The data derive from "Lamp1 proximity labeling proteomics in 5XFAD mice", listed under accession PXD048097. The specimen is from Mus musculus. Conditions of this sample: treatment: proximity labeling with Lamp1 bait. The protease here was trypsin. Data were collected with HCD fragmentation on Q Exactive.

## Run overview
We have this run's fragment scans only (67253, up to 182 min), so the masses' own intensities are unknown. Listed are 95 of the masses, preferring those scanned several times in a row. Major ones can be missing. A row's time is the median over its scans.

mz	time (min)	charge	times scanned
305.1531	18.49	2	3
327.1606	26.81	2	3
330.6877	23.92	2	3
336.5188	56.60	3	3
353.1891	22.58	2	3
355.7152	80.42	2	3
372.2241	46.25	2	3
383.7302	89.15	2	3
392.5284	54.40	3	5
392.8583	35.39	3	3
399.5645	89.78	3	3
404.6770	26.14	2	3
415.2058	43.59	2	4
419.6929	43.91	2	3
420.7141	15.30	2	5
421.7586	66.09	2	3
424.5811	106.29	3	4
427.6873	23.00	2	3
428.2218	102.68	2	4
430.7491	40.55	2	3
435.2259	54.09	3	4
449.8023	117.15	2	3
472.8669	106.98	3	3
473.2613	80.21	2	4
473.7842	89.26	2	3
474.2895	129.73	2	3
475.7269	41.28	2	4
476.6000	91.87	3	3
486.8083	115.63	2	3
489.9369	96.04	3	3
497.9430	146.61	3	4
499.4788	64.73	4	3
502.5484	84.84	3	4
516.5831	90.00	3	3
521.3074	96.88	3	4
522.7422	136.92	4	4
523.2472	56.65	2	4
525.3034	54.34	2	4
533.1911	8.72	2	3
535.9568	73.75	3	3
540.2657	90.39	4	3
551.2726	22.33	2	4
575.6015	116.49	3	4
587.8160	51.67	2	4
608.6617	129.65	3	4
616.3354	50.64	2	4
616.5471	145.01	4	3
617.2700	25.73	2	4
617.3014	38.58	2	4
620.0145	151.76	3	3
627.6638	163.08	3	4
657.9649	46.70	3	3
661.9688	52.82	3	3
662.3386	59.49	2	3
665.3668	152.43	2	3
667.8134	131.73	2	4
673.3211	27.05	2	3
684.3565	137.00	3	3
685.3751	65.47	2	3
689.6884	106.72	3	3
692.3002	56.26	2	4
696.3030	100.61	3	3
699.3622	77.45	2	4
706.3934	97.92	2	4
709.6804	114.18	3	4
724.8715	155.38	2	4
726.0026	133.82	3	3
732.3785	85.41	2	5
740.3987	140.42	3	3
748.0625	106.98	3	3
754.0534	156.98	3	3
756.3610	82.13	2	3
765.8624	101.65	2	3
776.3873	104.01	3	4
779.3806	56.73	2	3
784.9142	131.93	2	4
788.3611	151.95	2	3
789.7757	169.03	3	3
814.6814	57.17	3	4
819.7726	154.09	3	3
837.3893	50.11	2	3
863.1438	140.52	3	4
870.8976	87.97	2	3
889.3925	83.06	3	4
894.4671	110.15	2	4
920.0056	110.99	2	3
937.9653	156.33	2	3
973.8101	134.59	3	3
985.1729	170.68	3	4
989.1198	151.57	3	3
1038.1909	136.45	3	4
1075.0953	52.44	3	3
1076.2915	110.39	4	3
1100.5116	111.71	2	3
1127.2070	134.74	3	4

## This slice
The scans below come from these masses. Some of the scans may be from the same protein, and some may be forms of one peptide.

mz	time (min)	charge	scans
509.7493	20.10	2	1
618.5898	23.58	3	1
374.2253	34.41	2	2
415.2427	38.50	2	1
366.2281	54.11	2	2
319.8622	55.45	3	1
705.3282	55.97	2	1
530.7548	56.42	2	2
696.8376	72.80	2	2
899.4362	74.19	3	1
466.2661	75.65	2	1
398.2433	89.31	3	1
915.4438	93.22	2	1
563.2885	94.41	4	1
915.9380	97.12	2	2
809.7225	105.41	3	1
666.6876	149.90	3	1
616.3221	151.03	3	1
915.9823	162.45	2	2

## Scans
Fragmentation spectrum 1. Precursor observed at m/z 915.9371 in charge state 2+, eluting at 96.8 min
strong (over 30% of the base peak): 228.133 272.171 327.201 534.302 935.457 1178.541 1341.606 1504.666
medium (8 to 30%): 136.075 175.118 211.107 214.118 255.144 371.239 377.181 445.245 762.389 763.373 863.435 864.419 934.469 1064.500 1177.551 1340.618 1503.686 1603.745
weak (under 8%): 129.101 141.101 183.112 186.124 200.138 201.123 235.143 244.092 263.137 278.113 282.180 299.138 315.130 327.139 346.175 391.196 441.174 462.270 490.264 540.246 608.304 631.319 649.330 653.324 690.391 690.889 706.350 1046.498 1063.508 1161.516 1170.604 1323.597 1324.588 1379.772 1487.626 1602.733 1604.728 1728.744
Labelled peaks: 136.075 Y immonium; 175.118 y1; 186.124 internal NV-CO; 200.138 a2; 211.107 b2-NH3; 214.118 internal NV; 228.133 b2; 235.143 internal VY-CO; 244.092 internal NE; 255.144 y2-NH3; 263.137 internal VY; 272.171 y2; 278.113 internal YN; 315.130 internal NEA; 327.201 b3; 371.239 y3; 377.181 internal NVY; 441.174 internal YYN; 462.270 a4; 490.264 b4; 534.302 y4; 540.246 internal NVYY; 649.330 y5; 653.324 b5; 706.350 y6; 763.373 y7; 864.419 y8; 935.457 y9; 1064.500 y10; 1161.516 y11-NH3; 1178.541 y11; 1323.597 y12-H2O; 1324.588 y12-NH3; 1341.606 y12; 1504.666 y13; 1603.745 y14
Best match: INVYYNEATGGN[Deamidated]YVPR (0.99)

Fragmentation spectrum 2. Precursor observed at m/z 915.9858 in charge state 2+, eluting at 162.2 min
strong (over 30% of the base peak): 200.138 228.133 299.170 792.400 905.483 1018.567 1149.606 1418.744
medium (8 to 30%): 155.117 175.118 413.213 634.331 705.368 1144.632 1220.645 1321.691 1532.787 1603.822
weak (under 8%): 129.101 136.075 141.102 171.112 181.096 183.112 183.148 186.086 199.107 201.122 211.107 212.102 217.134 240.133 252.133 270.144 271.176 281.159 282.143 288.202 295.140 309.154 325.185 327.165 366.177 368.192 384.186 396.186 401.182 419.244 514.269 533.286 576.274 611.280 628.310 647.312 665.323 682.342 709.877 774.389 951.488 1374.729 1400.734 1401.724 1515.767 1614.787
Labelled peaks: 171.112 internal PT-CO; 175.118 y1; 181.096 internal PT-H2O; 183.112 internal LS-H2O; 186.086 internal AN; 199.107 internal PT; 200.138 a2; 201.122 internal LS; 211.107 b2-NH3; 212.102 internal NP; 228.133 b2; 252.133 internal PTA-H2O; 270.144 internal PTA; 271.176 a3; 281.159 b3-H2O; 282.143 b3-NH3; 288.202 y2; 299.170 b3; 384.186 internal ANPT; 396.186 b4-NH3; 401.182 internal PTAM; 413.213 b4; 419.244 y3; 514.269 internal PTAML; 533.286 y4; 634.331 y5; 665.323 b7-NH3; 682.342 b7; 705.368 y6; 709.877 y13++; 774.389 y7-H2O; 792.400 y7; 905.483 y8; 1018.567 y9; 1149.606 y10; 1220.645 y11; 1321.691 y12; 1400.734 y13-H2O; 1401.724 y13-NH3; 1418.744 y13; 1515.767 y14-NH3; 1532.787 y14; 1603.822 y15
Best match: NIANPTAMLLSATNMLR (0.99)

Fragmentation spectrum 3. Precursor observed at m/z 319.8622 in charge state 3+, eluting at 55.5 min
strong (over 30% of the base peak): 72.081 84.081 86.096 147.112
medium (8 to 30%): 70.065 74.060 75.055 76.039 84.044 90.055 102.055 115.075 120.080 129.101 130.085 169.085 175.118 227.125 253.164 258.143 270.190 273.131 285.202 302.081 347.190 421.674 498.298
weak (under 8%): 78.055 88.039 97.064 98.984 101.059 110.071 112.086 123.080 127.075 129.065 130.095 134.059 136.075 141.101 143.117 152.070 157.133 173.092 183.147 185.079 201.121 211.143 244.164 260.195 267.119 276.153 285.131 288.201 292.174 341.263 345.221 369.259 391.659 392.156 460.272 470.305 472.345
Labelled peaks: 72.081 V immonium; 74.060 y1++; 84.044 E-H2O immonium; 84.081 K-NH3 immonium; 86.096 L/I immonium; 102.055 E immonium; 112.086 R-NH3 immonium; 129.101 y1-H2O; 130.085 y1-NH3; 147.112 y1; 253.164 b2-NH3; 258.143 y2-H2O; 270.190 b2; 276.153 y2; 341.263 a3; 347.190 y3; 369.259 b3; 460.272 y4; 470.305 a4; 498.298 b4
Best match: LRVELAEK (0.90)

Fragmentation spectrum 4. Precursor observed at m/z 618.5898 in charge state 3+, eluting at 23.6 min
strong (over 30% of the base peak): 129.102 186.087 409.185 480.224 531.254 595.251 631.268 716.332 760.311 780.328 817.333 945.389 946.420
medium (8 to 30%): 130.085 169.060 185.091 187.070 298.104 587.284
Labelled peaks: 169.060 internal EG-H2O; 186.087 internal GQ; 187.070 internal EG; 409.185 y3; 480.224 y4; 531.254 y5-CH4SO; 595.251 y5; 631.268 b5; 716.332 y7-CH4SO; 760.311 b6; 780.328 y7; 817.333 b7; 945.389 b8
Best match: SREEEEGQEGQDAM[Oxidation]SR (0.99)

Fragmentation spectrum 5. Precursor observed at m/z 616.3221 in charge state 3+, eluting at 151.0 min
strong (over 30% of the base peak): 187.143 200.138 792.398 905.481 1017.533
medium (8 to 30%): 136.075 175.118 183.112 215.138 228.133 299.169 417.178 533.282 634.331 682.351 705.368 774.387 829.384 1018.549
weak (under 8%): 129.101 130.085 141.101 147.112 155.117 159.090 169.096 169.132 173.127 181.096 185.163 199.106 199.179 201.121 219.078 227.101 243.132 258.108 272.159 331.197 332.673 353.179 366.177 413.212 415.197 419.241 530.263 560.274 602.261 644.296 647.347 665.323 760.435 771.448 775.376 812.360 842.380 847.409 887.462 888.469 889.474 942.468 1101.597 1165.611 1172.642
Compared with scan 2, the neutral mass is about 15.99 Da heavier. Recurring here: that scan's b7, y1, y3, y4, y5, y6, y7 and y8. Shifted by that mass: that scan's y10 to 1165.611.
Labelled peaks: 173.127 internal LS-CO; 175.118 y1; 181.096 internal PT-H2O; 183.112 internal LS-H2O; 199.106 internal PT; 200.138 a2; 201.121 internal LS; 219.078 internal AM[Oxidation]; 228.133 b2; 272.159 internal LSA; 299.169 b3; 413.212 b4; 417.178 internal PTAM[Oxidation]; 419.241 y3; 530.263 internal PTAM[Oxidation]L; 533.282 y4; 634.331 y5; 665.323 b7-NH3; 682.351 b7; 705.368 y6; 774.387 y7-H2O; 775.376 y7-NH3; 792.398 y7; 812.360 b8-NH3; 829.384 b8; 905.481 y8; 942.468 b9; 1101.597 y10-CH4SO; 1165.611 y10; 1172.642 y11-CH4SO
Best match: NIANPTAM[Oxidation]LLSATNMLR (0.99)

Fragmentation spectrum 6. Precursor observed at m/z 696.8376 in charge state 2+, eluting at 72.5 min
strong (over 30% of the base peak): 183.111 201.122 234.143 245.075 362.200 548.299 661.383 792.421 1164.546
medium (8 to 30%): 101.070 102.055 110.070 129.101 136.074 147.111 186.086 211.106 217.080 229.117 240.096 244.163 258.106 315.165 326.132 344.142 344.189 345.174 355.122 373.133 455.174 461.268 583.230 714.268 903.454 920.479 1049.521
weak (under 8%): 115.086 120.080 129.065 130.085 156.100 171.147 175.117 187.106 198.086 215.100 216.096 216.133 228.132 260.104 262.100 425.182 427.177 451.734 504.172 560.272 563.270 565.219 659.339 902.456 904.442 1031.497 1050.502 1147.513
Labelled peaks: 101.070 Q immonium; 102.055 a1; 129.101 y1-H2O; 130.085 y1-NH3; 147.111 y1; 187.106 internal SV; 198.086 internal QS-H2O; 201.122 a2; 211.106 b2-H2O; 215.100 internal VD; 216.096 internal QS; 216.133 y2-H2O; 217.080 internal DE-CO; 228.132 internal VQ; 229.117 b2; 234.143 y2; 240.096 internal EQ-H2O; 245.075 internal DE; 258.106 internal EQ; 260.104 internal QM; 315.165 internal SVQ; 326.132 b3-H2O; 344.142 b3; 344.189 y3-H2O; 345.174 y3-NH3; 355.122 internal DEQ-H2O; 362.200 y3; 373.133 internal DEQ; 451.734 y8-H2O++; 455.174 b4-H2O; 461.268 y4; 504.172 internal DEQM; 548.299 y5; 583.230 b5-H2O; 661.383 y6; 714.268 b6-H2O; 792.421 y7; 903.454 y8-NH3; 920.479 y8; 1049.521 y9; 1147.513 y10-NH3; 1164.546 y10
Best match: EVDEQMLSVQSK (0.99)

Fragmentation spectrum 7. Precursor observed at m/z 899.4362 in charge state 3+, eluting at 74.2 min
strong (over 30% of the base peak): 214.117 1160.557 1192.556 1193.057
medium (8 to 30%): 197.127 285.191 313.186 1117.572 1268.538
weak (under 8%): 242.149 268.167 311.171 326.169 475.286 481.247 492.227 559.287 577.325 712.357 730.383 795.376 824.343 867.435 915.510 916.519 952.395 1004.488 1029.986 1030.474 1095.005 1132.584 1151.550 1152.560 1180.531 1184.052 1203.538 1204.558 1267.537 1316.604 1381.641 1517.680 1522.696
Labelled peaks: 197.127 internal VP; 214.117 b3; 242.149 internal AAV; 285.191 a4; 313.186 b4; 326.169 internal PVE; 492.227 y4; 824.343 y7; 952.395 y8; 1029.986 y17++; 1160.557 y20-CH4SO++; 1184.052 y20-NH3++; 1192.556 y20++; 1193.057 y20++ M+1; 1203.538 y11-CH4SO; 1267.537 y11; 1268.538 y11 M+1; 1517.680 y13
Best match: AAAVPVEFKEHHLSEVQNM[Oxidation]ASEEK (0.90)

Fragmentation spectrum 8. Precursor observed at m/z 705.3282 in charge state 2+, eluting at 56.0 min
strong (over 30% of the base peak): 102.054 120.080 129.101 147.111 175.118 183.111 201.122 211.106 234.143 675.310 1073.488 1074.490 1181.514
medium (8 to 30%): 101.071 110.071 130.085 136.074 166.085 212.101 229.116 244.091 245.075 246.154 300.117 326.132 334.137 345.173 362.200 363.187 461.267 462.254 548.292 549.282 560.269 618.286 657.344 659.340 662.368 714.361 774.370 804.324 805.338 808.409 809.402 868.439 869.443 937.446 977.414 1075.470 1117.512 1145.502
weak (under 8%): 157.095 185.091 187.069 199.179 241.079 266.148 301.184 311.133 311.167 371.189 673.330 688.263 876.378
Compared with scan 6, the neutral mass is about 16.98 Da heavier. The peaks in common include scan 6's b2, y1 and y2. Shifted by that mass: scan 6's y7 to 809.402, y8 to 937.446, y10 to 1181.514.
Labelled peaks: 101.071 Q immonium; 102.054 a1; 129.101 y1-H2O; 130.085 y1-NH3; 147.111 y1; 201.122 a2; 211.106 b2-H2O; 229.116 b2; 234.143 y2; 326.132 b3-H2O; 345.173 y3-H2O; 363.187 y3; 462.254 y4; 549.282 y5; 662.368 y6; 809.402 y7; 937.446 y8; 1181.514 y10
Best match: EVDEQM[Oxidation]LSVQ[Deamidated]SK (0.85)

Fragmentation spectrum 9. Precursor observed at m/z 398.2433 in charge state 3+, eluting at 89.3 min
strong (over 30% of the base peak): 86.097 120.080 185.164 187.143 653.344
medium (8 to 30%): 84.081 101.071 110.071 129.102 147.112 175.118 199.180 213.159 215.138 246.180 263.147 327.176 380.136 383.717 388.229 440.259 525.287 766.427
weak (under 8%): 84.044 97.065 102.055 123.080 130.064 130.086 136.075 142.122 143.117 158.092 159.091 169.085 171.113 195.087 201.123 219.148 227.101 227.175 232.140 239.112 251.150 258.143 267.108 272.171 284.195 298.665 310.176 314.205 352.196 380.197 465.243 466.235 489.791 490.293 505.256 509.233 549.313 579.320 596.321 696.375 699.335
Labelled peaks: 86.097 L/I immonium; 110.071 H immonium; 143.117 internal LG-CO; 158.092 y1-NH3; 171.113 internal LG; 175.118 y1; 185.164 internal LV-CO; 187.143 a2; 195.087 internal HG; 199.180 internal LL-CO; 213.159 internal LV; 215.138 b2; 227.175 internal LL; 232.140 y2; 263.147 y5++; 284.195 internal LLG; 298.665 y6++; 314.205 b3; 327.176 y7++; 383.717 y8++; 388.229 y4; 440.259 y9++; 489.791 y10++; 490.293 y10++ M+1; 525.287 y5; 596.321 y6; 653.344 y7; 766.427 y8
Best match: TLVLLGAHGVGR (0.99)

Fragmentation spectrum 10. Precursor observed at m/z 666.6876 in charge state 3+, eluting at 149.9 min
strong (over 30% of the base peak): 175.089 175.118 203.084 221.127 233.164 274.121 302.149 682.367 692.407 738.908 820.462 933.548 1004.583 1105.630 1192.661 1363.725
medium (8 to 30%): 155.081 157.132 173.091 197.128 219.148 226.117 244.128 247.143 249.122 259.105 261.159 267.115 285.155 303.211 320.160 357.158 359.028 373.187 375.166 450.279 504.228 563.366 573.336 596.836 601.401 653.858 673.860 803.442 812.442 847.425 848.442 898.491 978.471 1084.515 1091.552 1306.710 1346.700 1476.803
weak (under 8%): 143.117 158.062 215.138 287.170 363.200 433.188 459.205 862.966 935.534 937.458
Labelled peaks: 155.081 internal AT-H2O; 173.091 internal AT; 175.089 a2; 175.118 y1; 203.084 b2; 221.127 internal TF-CO; 226.117 internal AAT-H2O; 233.164 internal FI-CO; 244.128 internal AAT; 249.122 internal TF; 259.105 internal GNS; 261.159 internal FI; 274.121 b3; 285.155 internal IGN; 302.149 internal ATF-H2O; 303.211 y2; 320.160 internal ATF; 357.158 b4-H2O; 375.166 b4; 450.279 y3; 504.228 b5-H2O; 563.366 y4; 596.836 y10++; 653.858 y11++; 673.860 y12-NH3++; 682.367 y12++; 692.407 y5; 738.908 y13++; 803.442 y6-NH3; 812.442 y14++; 820.462 y6; 862.966 y15++; 898.491 y16++; 933.548 y7; 1004.583 y8; 1105.630 y9; 1192.661 y10; 1306.710 y11; 1346.700 y12-NH3; 1363.725 y12; 1476.803 y13
Best match: MAATFIGNSTAIQELFKR (0.99)

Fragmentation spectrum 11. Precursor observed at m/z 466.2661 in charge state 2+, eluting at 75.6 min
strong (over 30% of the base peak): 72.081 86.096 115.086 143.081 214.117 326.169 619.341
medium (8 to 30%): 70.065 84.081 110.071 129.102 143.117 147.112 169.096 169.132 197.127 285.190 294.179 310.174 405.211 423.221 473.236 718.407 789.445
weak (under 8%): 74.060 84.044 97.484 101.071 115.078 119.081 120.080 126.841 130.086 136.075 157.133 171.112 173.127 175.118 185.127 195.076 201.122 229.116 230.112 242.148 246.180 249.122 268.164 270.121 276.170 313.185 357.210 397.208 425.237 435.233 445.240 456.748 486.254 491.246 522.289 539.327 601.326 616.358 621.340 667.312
Compared with scan 7, this peptide measures about 1764.77 Da lighter. The peaks in common include that scan's b3 and b4. Moved by the same mass, divided by the ion's charge: scan 7's y20++ to 310.174 (y5++ here).
Labelled peaks: 70.065 P immonium; 72.081 V immonium; 84.044 E-H2O immonium; 84.081 K-NH3 immonium; 115.086 a2; 120.080 F immonium; 129.102 y1-H2O; 130.086 y1-NH3; 143.081 b2; 143.117 internal AV-CO; 147.112 y1; 169.132 internal VP-CO; 171.112 internal AV; 197.127 internal VP; 201.122 internal VE-CO; 214.117 b3; 229.116 internal VE; 242.148 internal AAV; 268.164 internal AVP; 276.170 y2-H2O; 285.190 a4; 294.179 y2; 310.174 y5++; 313.185 b4; 326.169 internal PVE; 405.211 y3-H2O; 423.221 y3; 425.237 internal VPVE; 473.236 internal PVEF; 522.289 y4; 601.326 y5-H2O; 619.341 y5; 718.407 y6; 789.445 y7
Best match: AAAVPVEFK (0.99)

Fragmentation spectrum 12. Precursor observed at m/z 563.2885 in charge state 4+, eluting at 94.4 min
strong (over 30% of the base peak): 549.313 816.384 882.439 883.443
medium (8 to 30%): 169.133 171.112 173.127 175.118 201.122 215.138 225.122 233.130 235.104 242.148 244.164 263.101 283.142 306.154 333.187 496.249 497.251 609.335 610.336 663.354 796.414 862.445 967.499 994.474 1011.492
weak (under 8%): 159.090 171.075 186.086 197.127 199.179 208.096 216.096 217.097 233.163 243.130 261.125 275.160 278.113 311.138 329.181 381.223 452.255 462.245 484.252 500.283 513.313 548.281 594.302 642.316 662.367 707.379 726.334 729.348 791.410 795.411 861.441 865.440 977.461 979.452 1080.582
Labelled peaks: 197.127 b2-CH4SO; 233.130 a2; 244.164 y2; 261.125 b2; 275.160 y5++; 381.223 y3; 452.255 y4; 484.252 b8++; 549.313 y5; 642.316 y12++; 663.354 y6; 967.499 b8; 1080.582 b9
Best match: M[Oxidation]LINQHTLIFDGSTNPAHPK (0.90)

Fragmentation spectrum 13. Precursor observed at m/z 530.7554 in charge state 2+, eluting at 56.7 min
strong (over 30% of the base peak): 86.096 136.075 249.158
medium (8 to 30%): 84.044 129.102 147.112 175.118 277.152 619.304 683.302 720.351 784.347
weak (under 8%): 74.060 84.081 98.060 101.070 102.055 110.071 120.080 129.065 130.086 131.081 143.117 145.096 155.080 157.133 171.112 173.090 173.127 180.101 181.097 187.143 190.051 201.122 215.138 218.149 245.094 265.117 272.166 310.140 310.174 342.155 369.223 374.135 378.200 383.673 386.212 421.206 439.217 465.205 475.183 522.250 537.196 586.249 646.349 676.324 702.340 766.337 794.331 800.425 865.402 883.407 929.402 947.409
Labelled peaks: 74.060 T immonium; 84.044 E-H2O immonium; 84.081 K-NH3 immonium; 86.096 L/I immonium; 102.055 E immonium; 129.102 y1-H2O; 130.086 y1-NH3; 136.075 Y immonium; 147.112 y1; 245.094 internal PM[Oxidation]; 249.158 a2; 265.117 internal YT; 277.152 b2; 310.174 y2; 342.155 y5++; 374.135 internal PM[Oxidation]E; 378.200 b3; 383.673 y6-H2O++; 421.206 y3-H2O; 439.217 y3; 465.205 y7-H2O++; 475.183 internal TPM[Oxidation]E; 522.250 y4-CH4SO; 537.196 internal PM[Oxidation]EY; 586.249 y4; 619.304 y5-CH4SO; 683.302 y5; 720.351 y6-CH4SO; 766.337 y6-H2O; 784.347 y6; 883.407 y7-CH4SO; 929.402 y7-H2O; 947.409 y7
Best match: IYTPM[Oxidation]EYK (0.99)

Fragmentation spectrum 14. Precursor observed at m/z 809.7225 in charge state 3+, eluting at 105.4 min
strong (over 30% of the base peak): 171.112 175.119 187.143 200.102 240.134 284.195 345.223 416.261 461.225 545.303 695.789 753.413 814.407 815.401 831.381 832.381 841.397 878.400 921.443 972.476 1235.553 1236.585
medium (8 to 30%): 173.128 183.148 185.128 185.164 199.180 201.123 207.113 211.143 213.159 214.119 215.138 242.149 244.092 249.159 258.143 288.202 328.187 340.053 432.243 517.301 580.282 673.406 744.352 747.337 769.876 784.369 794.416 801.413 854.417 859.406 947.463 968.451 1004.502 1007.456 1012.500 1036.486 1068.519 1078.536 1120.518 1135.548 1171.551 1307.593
Labelled peaks: 175.119 y1; 200.102 b2; 242.149 internal AGI; 288.202 y2; 345.223 y3; 416.261 y4; 461.225 y8++; 545.303 y5; 921.443 y8
Best match: AQFEYDPAKDDLIPC[Trioxidation]KEAGIR (0.35)

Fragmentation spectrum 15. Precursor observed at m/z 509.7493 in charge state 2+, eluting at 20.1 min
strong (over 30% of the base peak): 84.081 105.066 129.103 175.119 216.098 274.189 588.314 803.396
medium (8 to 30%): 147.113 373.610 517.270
Labelled peaks: 175.119 y1; 216.098 b2; 274.189 y2; 517.270 y4; 588.314 y5; 803.396 y7
Best match: SQSQAQDVR (0.99)

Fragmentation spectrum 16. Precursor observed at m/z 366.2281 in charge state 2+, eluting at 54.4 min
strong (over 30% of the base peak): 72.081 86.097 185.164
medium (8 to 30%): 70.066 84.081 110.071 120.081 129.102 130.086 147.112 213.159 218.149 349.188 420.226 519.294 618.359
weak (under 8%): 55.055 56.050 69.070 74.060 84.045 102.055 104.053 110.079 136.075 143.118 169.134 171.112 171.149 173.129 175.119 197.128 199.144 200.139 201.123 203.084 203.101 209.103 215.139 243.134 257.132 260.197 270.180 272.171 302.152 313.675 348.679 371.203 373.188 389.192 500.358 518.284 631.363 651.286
Labelled peaks: 72.081 V immonium; 84.081 K-NH3 immonium; 86.097 L/I immonium; 104.053 M immonium; 129.102 y1-H2O; 130.086 y1-NH3; 143.118 internal VA-CO; 147.112 y1; 171.112 internal VA; 171.149 internal VV-CO; 185.164 a2; 199.144 internal VV; 200.139 y2-H2O; 201.123 y2-NH3; 203.084 internal AM; 213.159 b2; 218.149 y2; 270.180 internal VVA; 302.152 internal VAM; 349.188 y3; 373.188 internal VAMA; 420.226 y4; 519.294 y5; 618.359 y6
Best match: IVVAMAK (0.99)

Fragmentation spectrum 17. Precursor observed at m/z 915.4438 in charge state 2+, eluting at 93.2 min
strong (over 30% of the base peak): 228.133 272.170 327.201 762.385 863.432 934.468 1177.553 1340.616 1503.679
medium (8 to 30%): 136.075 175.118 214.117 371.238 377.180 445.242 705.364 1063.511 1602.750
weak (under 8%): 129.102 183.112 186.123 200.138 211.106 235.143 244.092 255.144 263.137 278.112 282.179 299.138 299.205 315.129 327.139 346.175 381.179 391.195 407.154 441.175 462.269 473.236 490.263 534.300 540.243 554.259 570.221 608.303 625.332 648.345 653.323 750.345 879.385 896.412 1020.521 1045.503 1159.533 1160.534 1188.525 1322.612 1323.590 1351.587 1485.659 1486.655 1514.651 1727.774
Compared with scan 1, this peptide measures about 0.99 Da lighter. Shared peaks include that scan's b2, b3, b4, b5, y1, y2, y3 and y4. Moved by the same mass: that scan's y5 to 648.345, y6 to 705.364, y7 to 762.385, y8 to 863.432, y9 to 934.468.
Labelled peaks: 136.075 Y immonium; 175.118 y1; 186.123 internal NV-CO; 200.138 a2; 211.106 b2-NH3; 214.117 internal NV; 228.133 b2; 235.143 internal VY-CO; 244.092 internal NE; 255.144 y2-NH3; 263.137 internal VY; 272.170 y2; 278.112 internal YN; 299.205 a3; 315.129 internal NEA; 327.201 b3; 371.238 y3; 377.180 internal NVY; 407.154 internal YNE; 441.175 internal YYN; 462.269 a4; 473.236 b4-NH3; 490.263 b4; 534.300 y4; 540.243 internal NVYY; 625.332 a5; 648.345 y5; 653.323 b5; 705.364 y6; 750.345 b6-NH3; 762.385 y7; 863.432 y8; 879.385 b7-NH3; 896.412 b7; 934.468 y9; 1045.503 y10-H2O; 1063.511 y10; 1159.533 y11-H2O; 1160.534 y11-NH3; 1177.553 y11; 1322.612 y12-H2O; 1323.590 y12-NH3; 1340.616 y12; 1485.659 y13-H2O; 1486.655 y13-NH3; 1503.679 y13; 1602.750 y14
Best match: INVYYNEATGGNYVPR (0.99)

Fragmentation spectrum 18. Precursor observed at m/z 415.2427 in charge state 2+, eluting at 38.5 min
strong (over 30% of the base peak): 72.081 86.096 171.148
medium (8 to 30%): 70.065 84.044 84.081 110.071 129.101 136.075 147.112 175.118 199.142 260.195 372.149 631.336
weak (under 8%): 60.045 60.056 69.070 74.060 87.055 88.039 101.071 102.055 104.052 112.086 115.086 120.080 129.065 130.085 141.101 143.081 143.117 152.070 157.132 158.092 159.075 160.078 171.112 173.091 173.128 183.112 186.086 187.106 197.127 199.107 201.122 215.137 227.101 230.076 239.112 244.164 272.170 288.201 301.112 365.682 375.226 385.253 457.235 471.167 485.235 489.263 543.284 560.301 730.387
Labelled peaks: 72.081 V immonium; 84.081 K-NH3 immonium; 86.096 L/I immonium; 87.055 N immonium; 88.039 D immonium; 115.086 internal AA-CO; 129.101 y1-H2O; 130.085 y1-NH3; 143.081 internal AA; 143.117 internal VA-CO; 147.112 y1; 158.092 internal AN-CO; 171.112 internal VA; 171.148 a2; 186.086 internal AN; 199.142 b2; 230.076 internal ND; 260.195 y2; 301.112 internal AND; 372.149 internal AAND; 489.263 y4; 560.301 y5; 631.336 y6
Best match: VVAANDLK (0.99)

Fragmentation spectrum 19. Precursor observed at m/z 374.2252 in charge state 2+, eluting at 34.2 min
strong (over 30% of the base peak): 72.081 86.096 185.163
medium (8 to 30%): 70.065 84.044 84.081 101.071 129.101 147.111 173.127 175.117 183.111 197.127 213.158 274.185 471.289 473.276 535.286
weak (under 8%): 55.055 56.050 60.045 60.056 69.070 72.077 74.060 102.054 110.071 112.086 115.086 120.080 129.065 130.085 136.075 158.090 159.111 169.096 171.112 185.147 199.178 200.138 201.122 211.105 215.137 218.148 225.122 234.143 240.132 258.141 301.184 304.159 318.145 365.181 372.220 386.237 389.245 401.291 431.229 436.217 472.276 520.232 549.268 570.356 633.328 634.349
Relative to scan 16, the neutral mass is about 15.99 Da heavier. Shared peaks include scan 16's b2, y1 and y2. Moved by the same mass: scan 16's y3 to 365.181, y4 to 436.217, y5 to 535.286, y6 to 634.349.
Labelled peaks: 72.081 V immonium; 84.081 K-NH3 immonium; 86.096 L/I immonium; 129.101 y1-H2O; 130.085 y1-NH3; 147.111 y1; 171.112 internal VA; 185.163 a2; 200.138 y2-H2O; 201.122 y2-NH3; 213.158 b2; 218.148 y2; 301.184 y3-CH4SO; 318.145 internal VAM[Oxidation]; 365.181 y3; 372.220 y4-CH4SO; 436.217 y4; 471.289 y5-CH4SO; 535.286 y5; 570.356 y6-CH4SO; 634.349 y6
Best match: IVVAM[Oxidation]AK (0.99)

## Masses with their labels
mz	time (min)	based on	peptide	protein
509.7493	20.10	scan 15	SQSQAQDVR	Idh3b
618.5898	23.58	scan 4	SREEEEGQEGQDAM[Oxidation]SR	Unc13a
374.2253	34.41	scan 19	IVVAM[Oxidation]AK	Echs1
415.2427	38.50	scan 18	VVAANDLK	Unc13a (or a close relative)
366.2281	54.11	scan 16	IVVAMAK	Echs1
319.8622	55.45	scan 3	LRVELAEK	Myh10
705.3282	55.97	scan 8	EVDEQM[Oxidation]LSVQ[Deamidated]SK	Tubb4a
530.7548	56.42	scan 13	IYTPM[Oxidation]EYK	Idh3b
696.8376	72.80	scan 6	EVDEQMLSVQSK	Tubb4a
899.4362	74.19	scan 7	AAAVPVEFKEHHLSEVQNM[Oxidation]ASEEK	Idh3b
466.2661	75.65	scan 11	AAAVPVEFK	Idh3b
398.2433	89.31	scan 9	TLVLLGAHGVGR	Cask
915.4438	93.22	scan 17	INVYYNEATGGNYVPR	Tubb4a
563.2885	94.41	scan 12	M[Oxidation]LINQHTLIFDGSTNPAHPK	Pdk2
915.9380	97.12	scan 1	INVYYNEATGGN[Deamidated]YVPR	Tubb4a
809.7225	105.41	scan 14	AQFEYDPAKDDLIPC[Trioxidation]KEAGIR (only a guess)	Cask, if the peptide is right
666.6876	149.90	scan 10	MAATFIGNSTAIQELFKR	Tubb4a
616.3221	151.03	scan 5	NIANPTAM[Oxidation]LLSATNMLR	Idh3b
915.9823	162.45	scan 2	NIANPTAMLLSATNMLR	Idh3b

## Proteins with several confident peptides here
- Scans 1, 6, 8, 10 and 17: 3 peptides of Tubulin beta-4A chain (Tubb4a, Q9D6F9). These scans cover residues 47-62, 325-336 and 363-380 of its 444 residues.
- Scans 2, 5, 7, 11, 13 and 15: 5 peptides of Isocitrate dehydrogenase [NAD] subunit, mitochondrial (Idh3b, Q91VA7). These scans cover residues 35-43, 72-95, 114-121 and 317-333 of its 384 residues.
- Scans 4 and 18: 2 peptides of Protein unc-13 homolog A (Unc13a, Q4KUS2). These scans cover residues 440-455 and 1560-1567 of its 1712 residues. 1 of the peptides could also come from a close relative.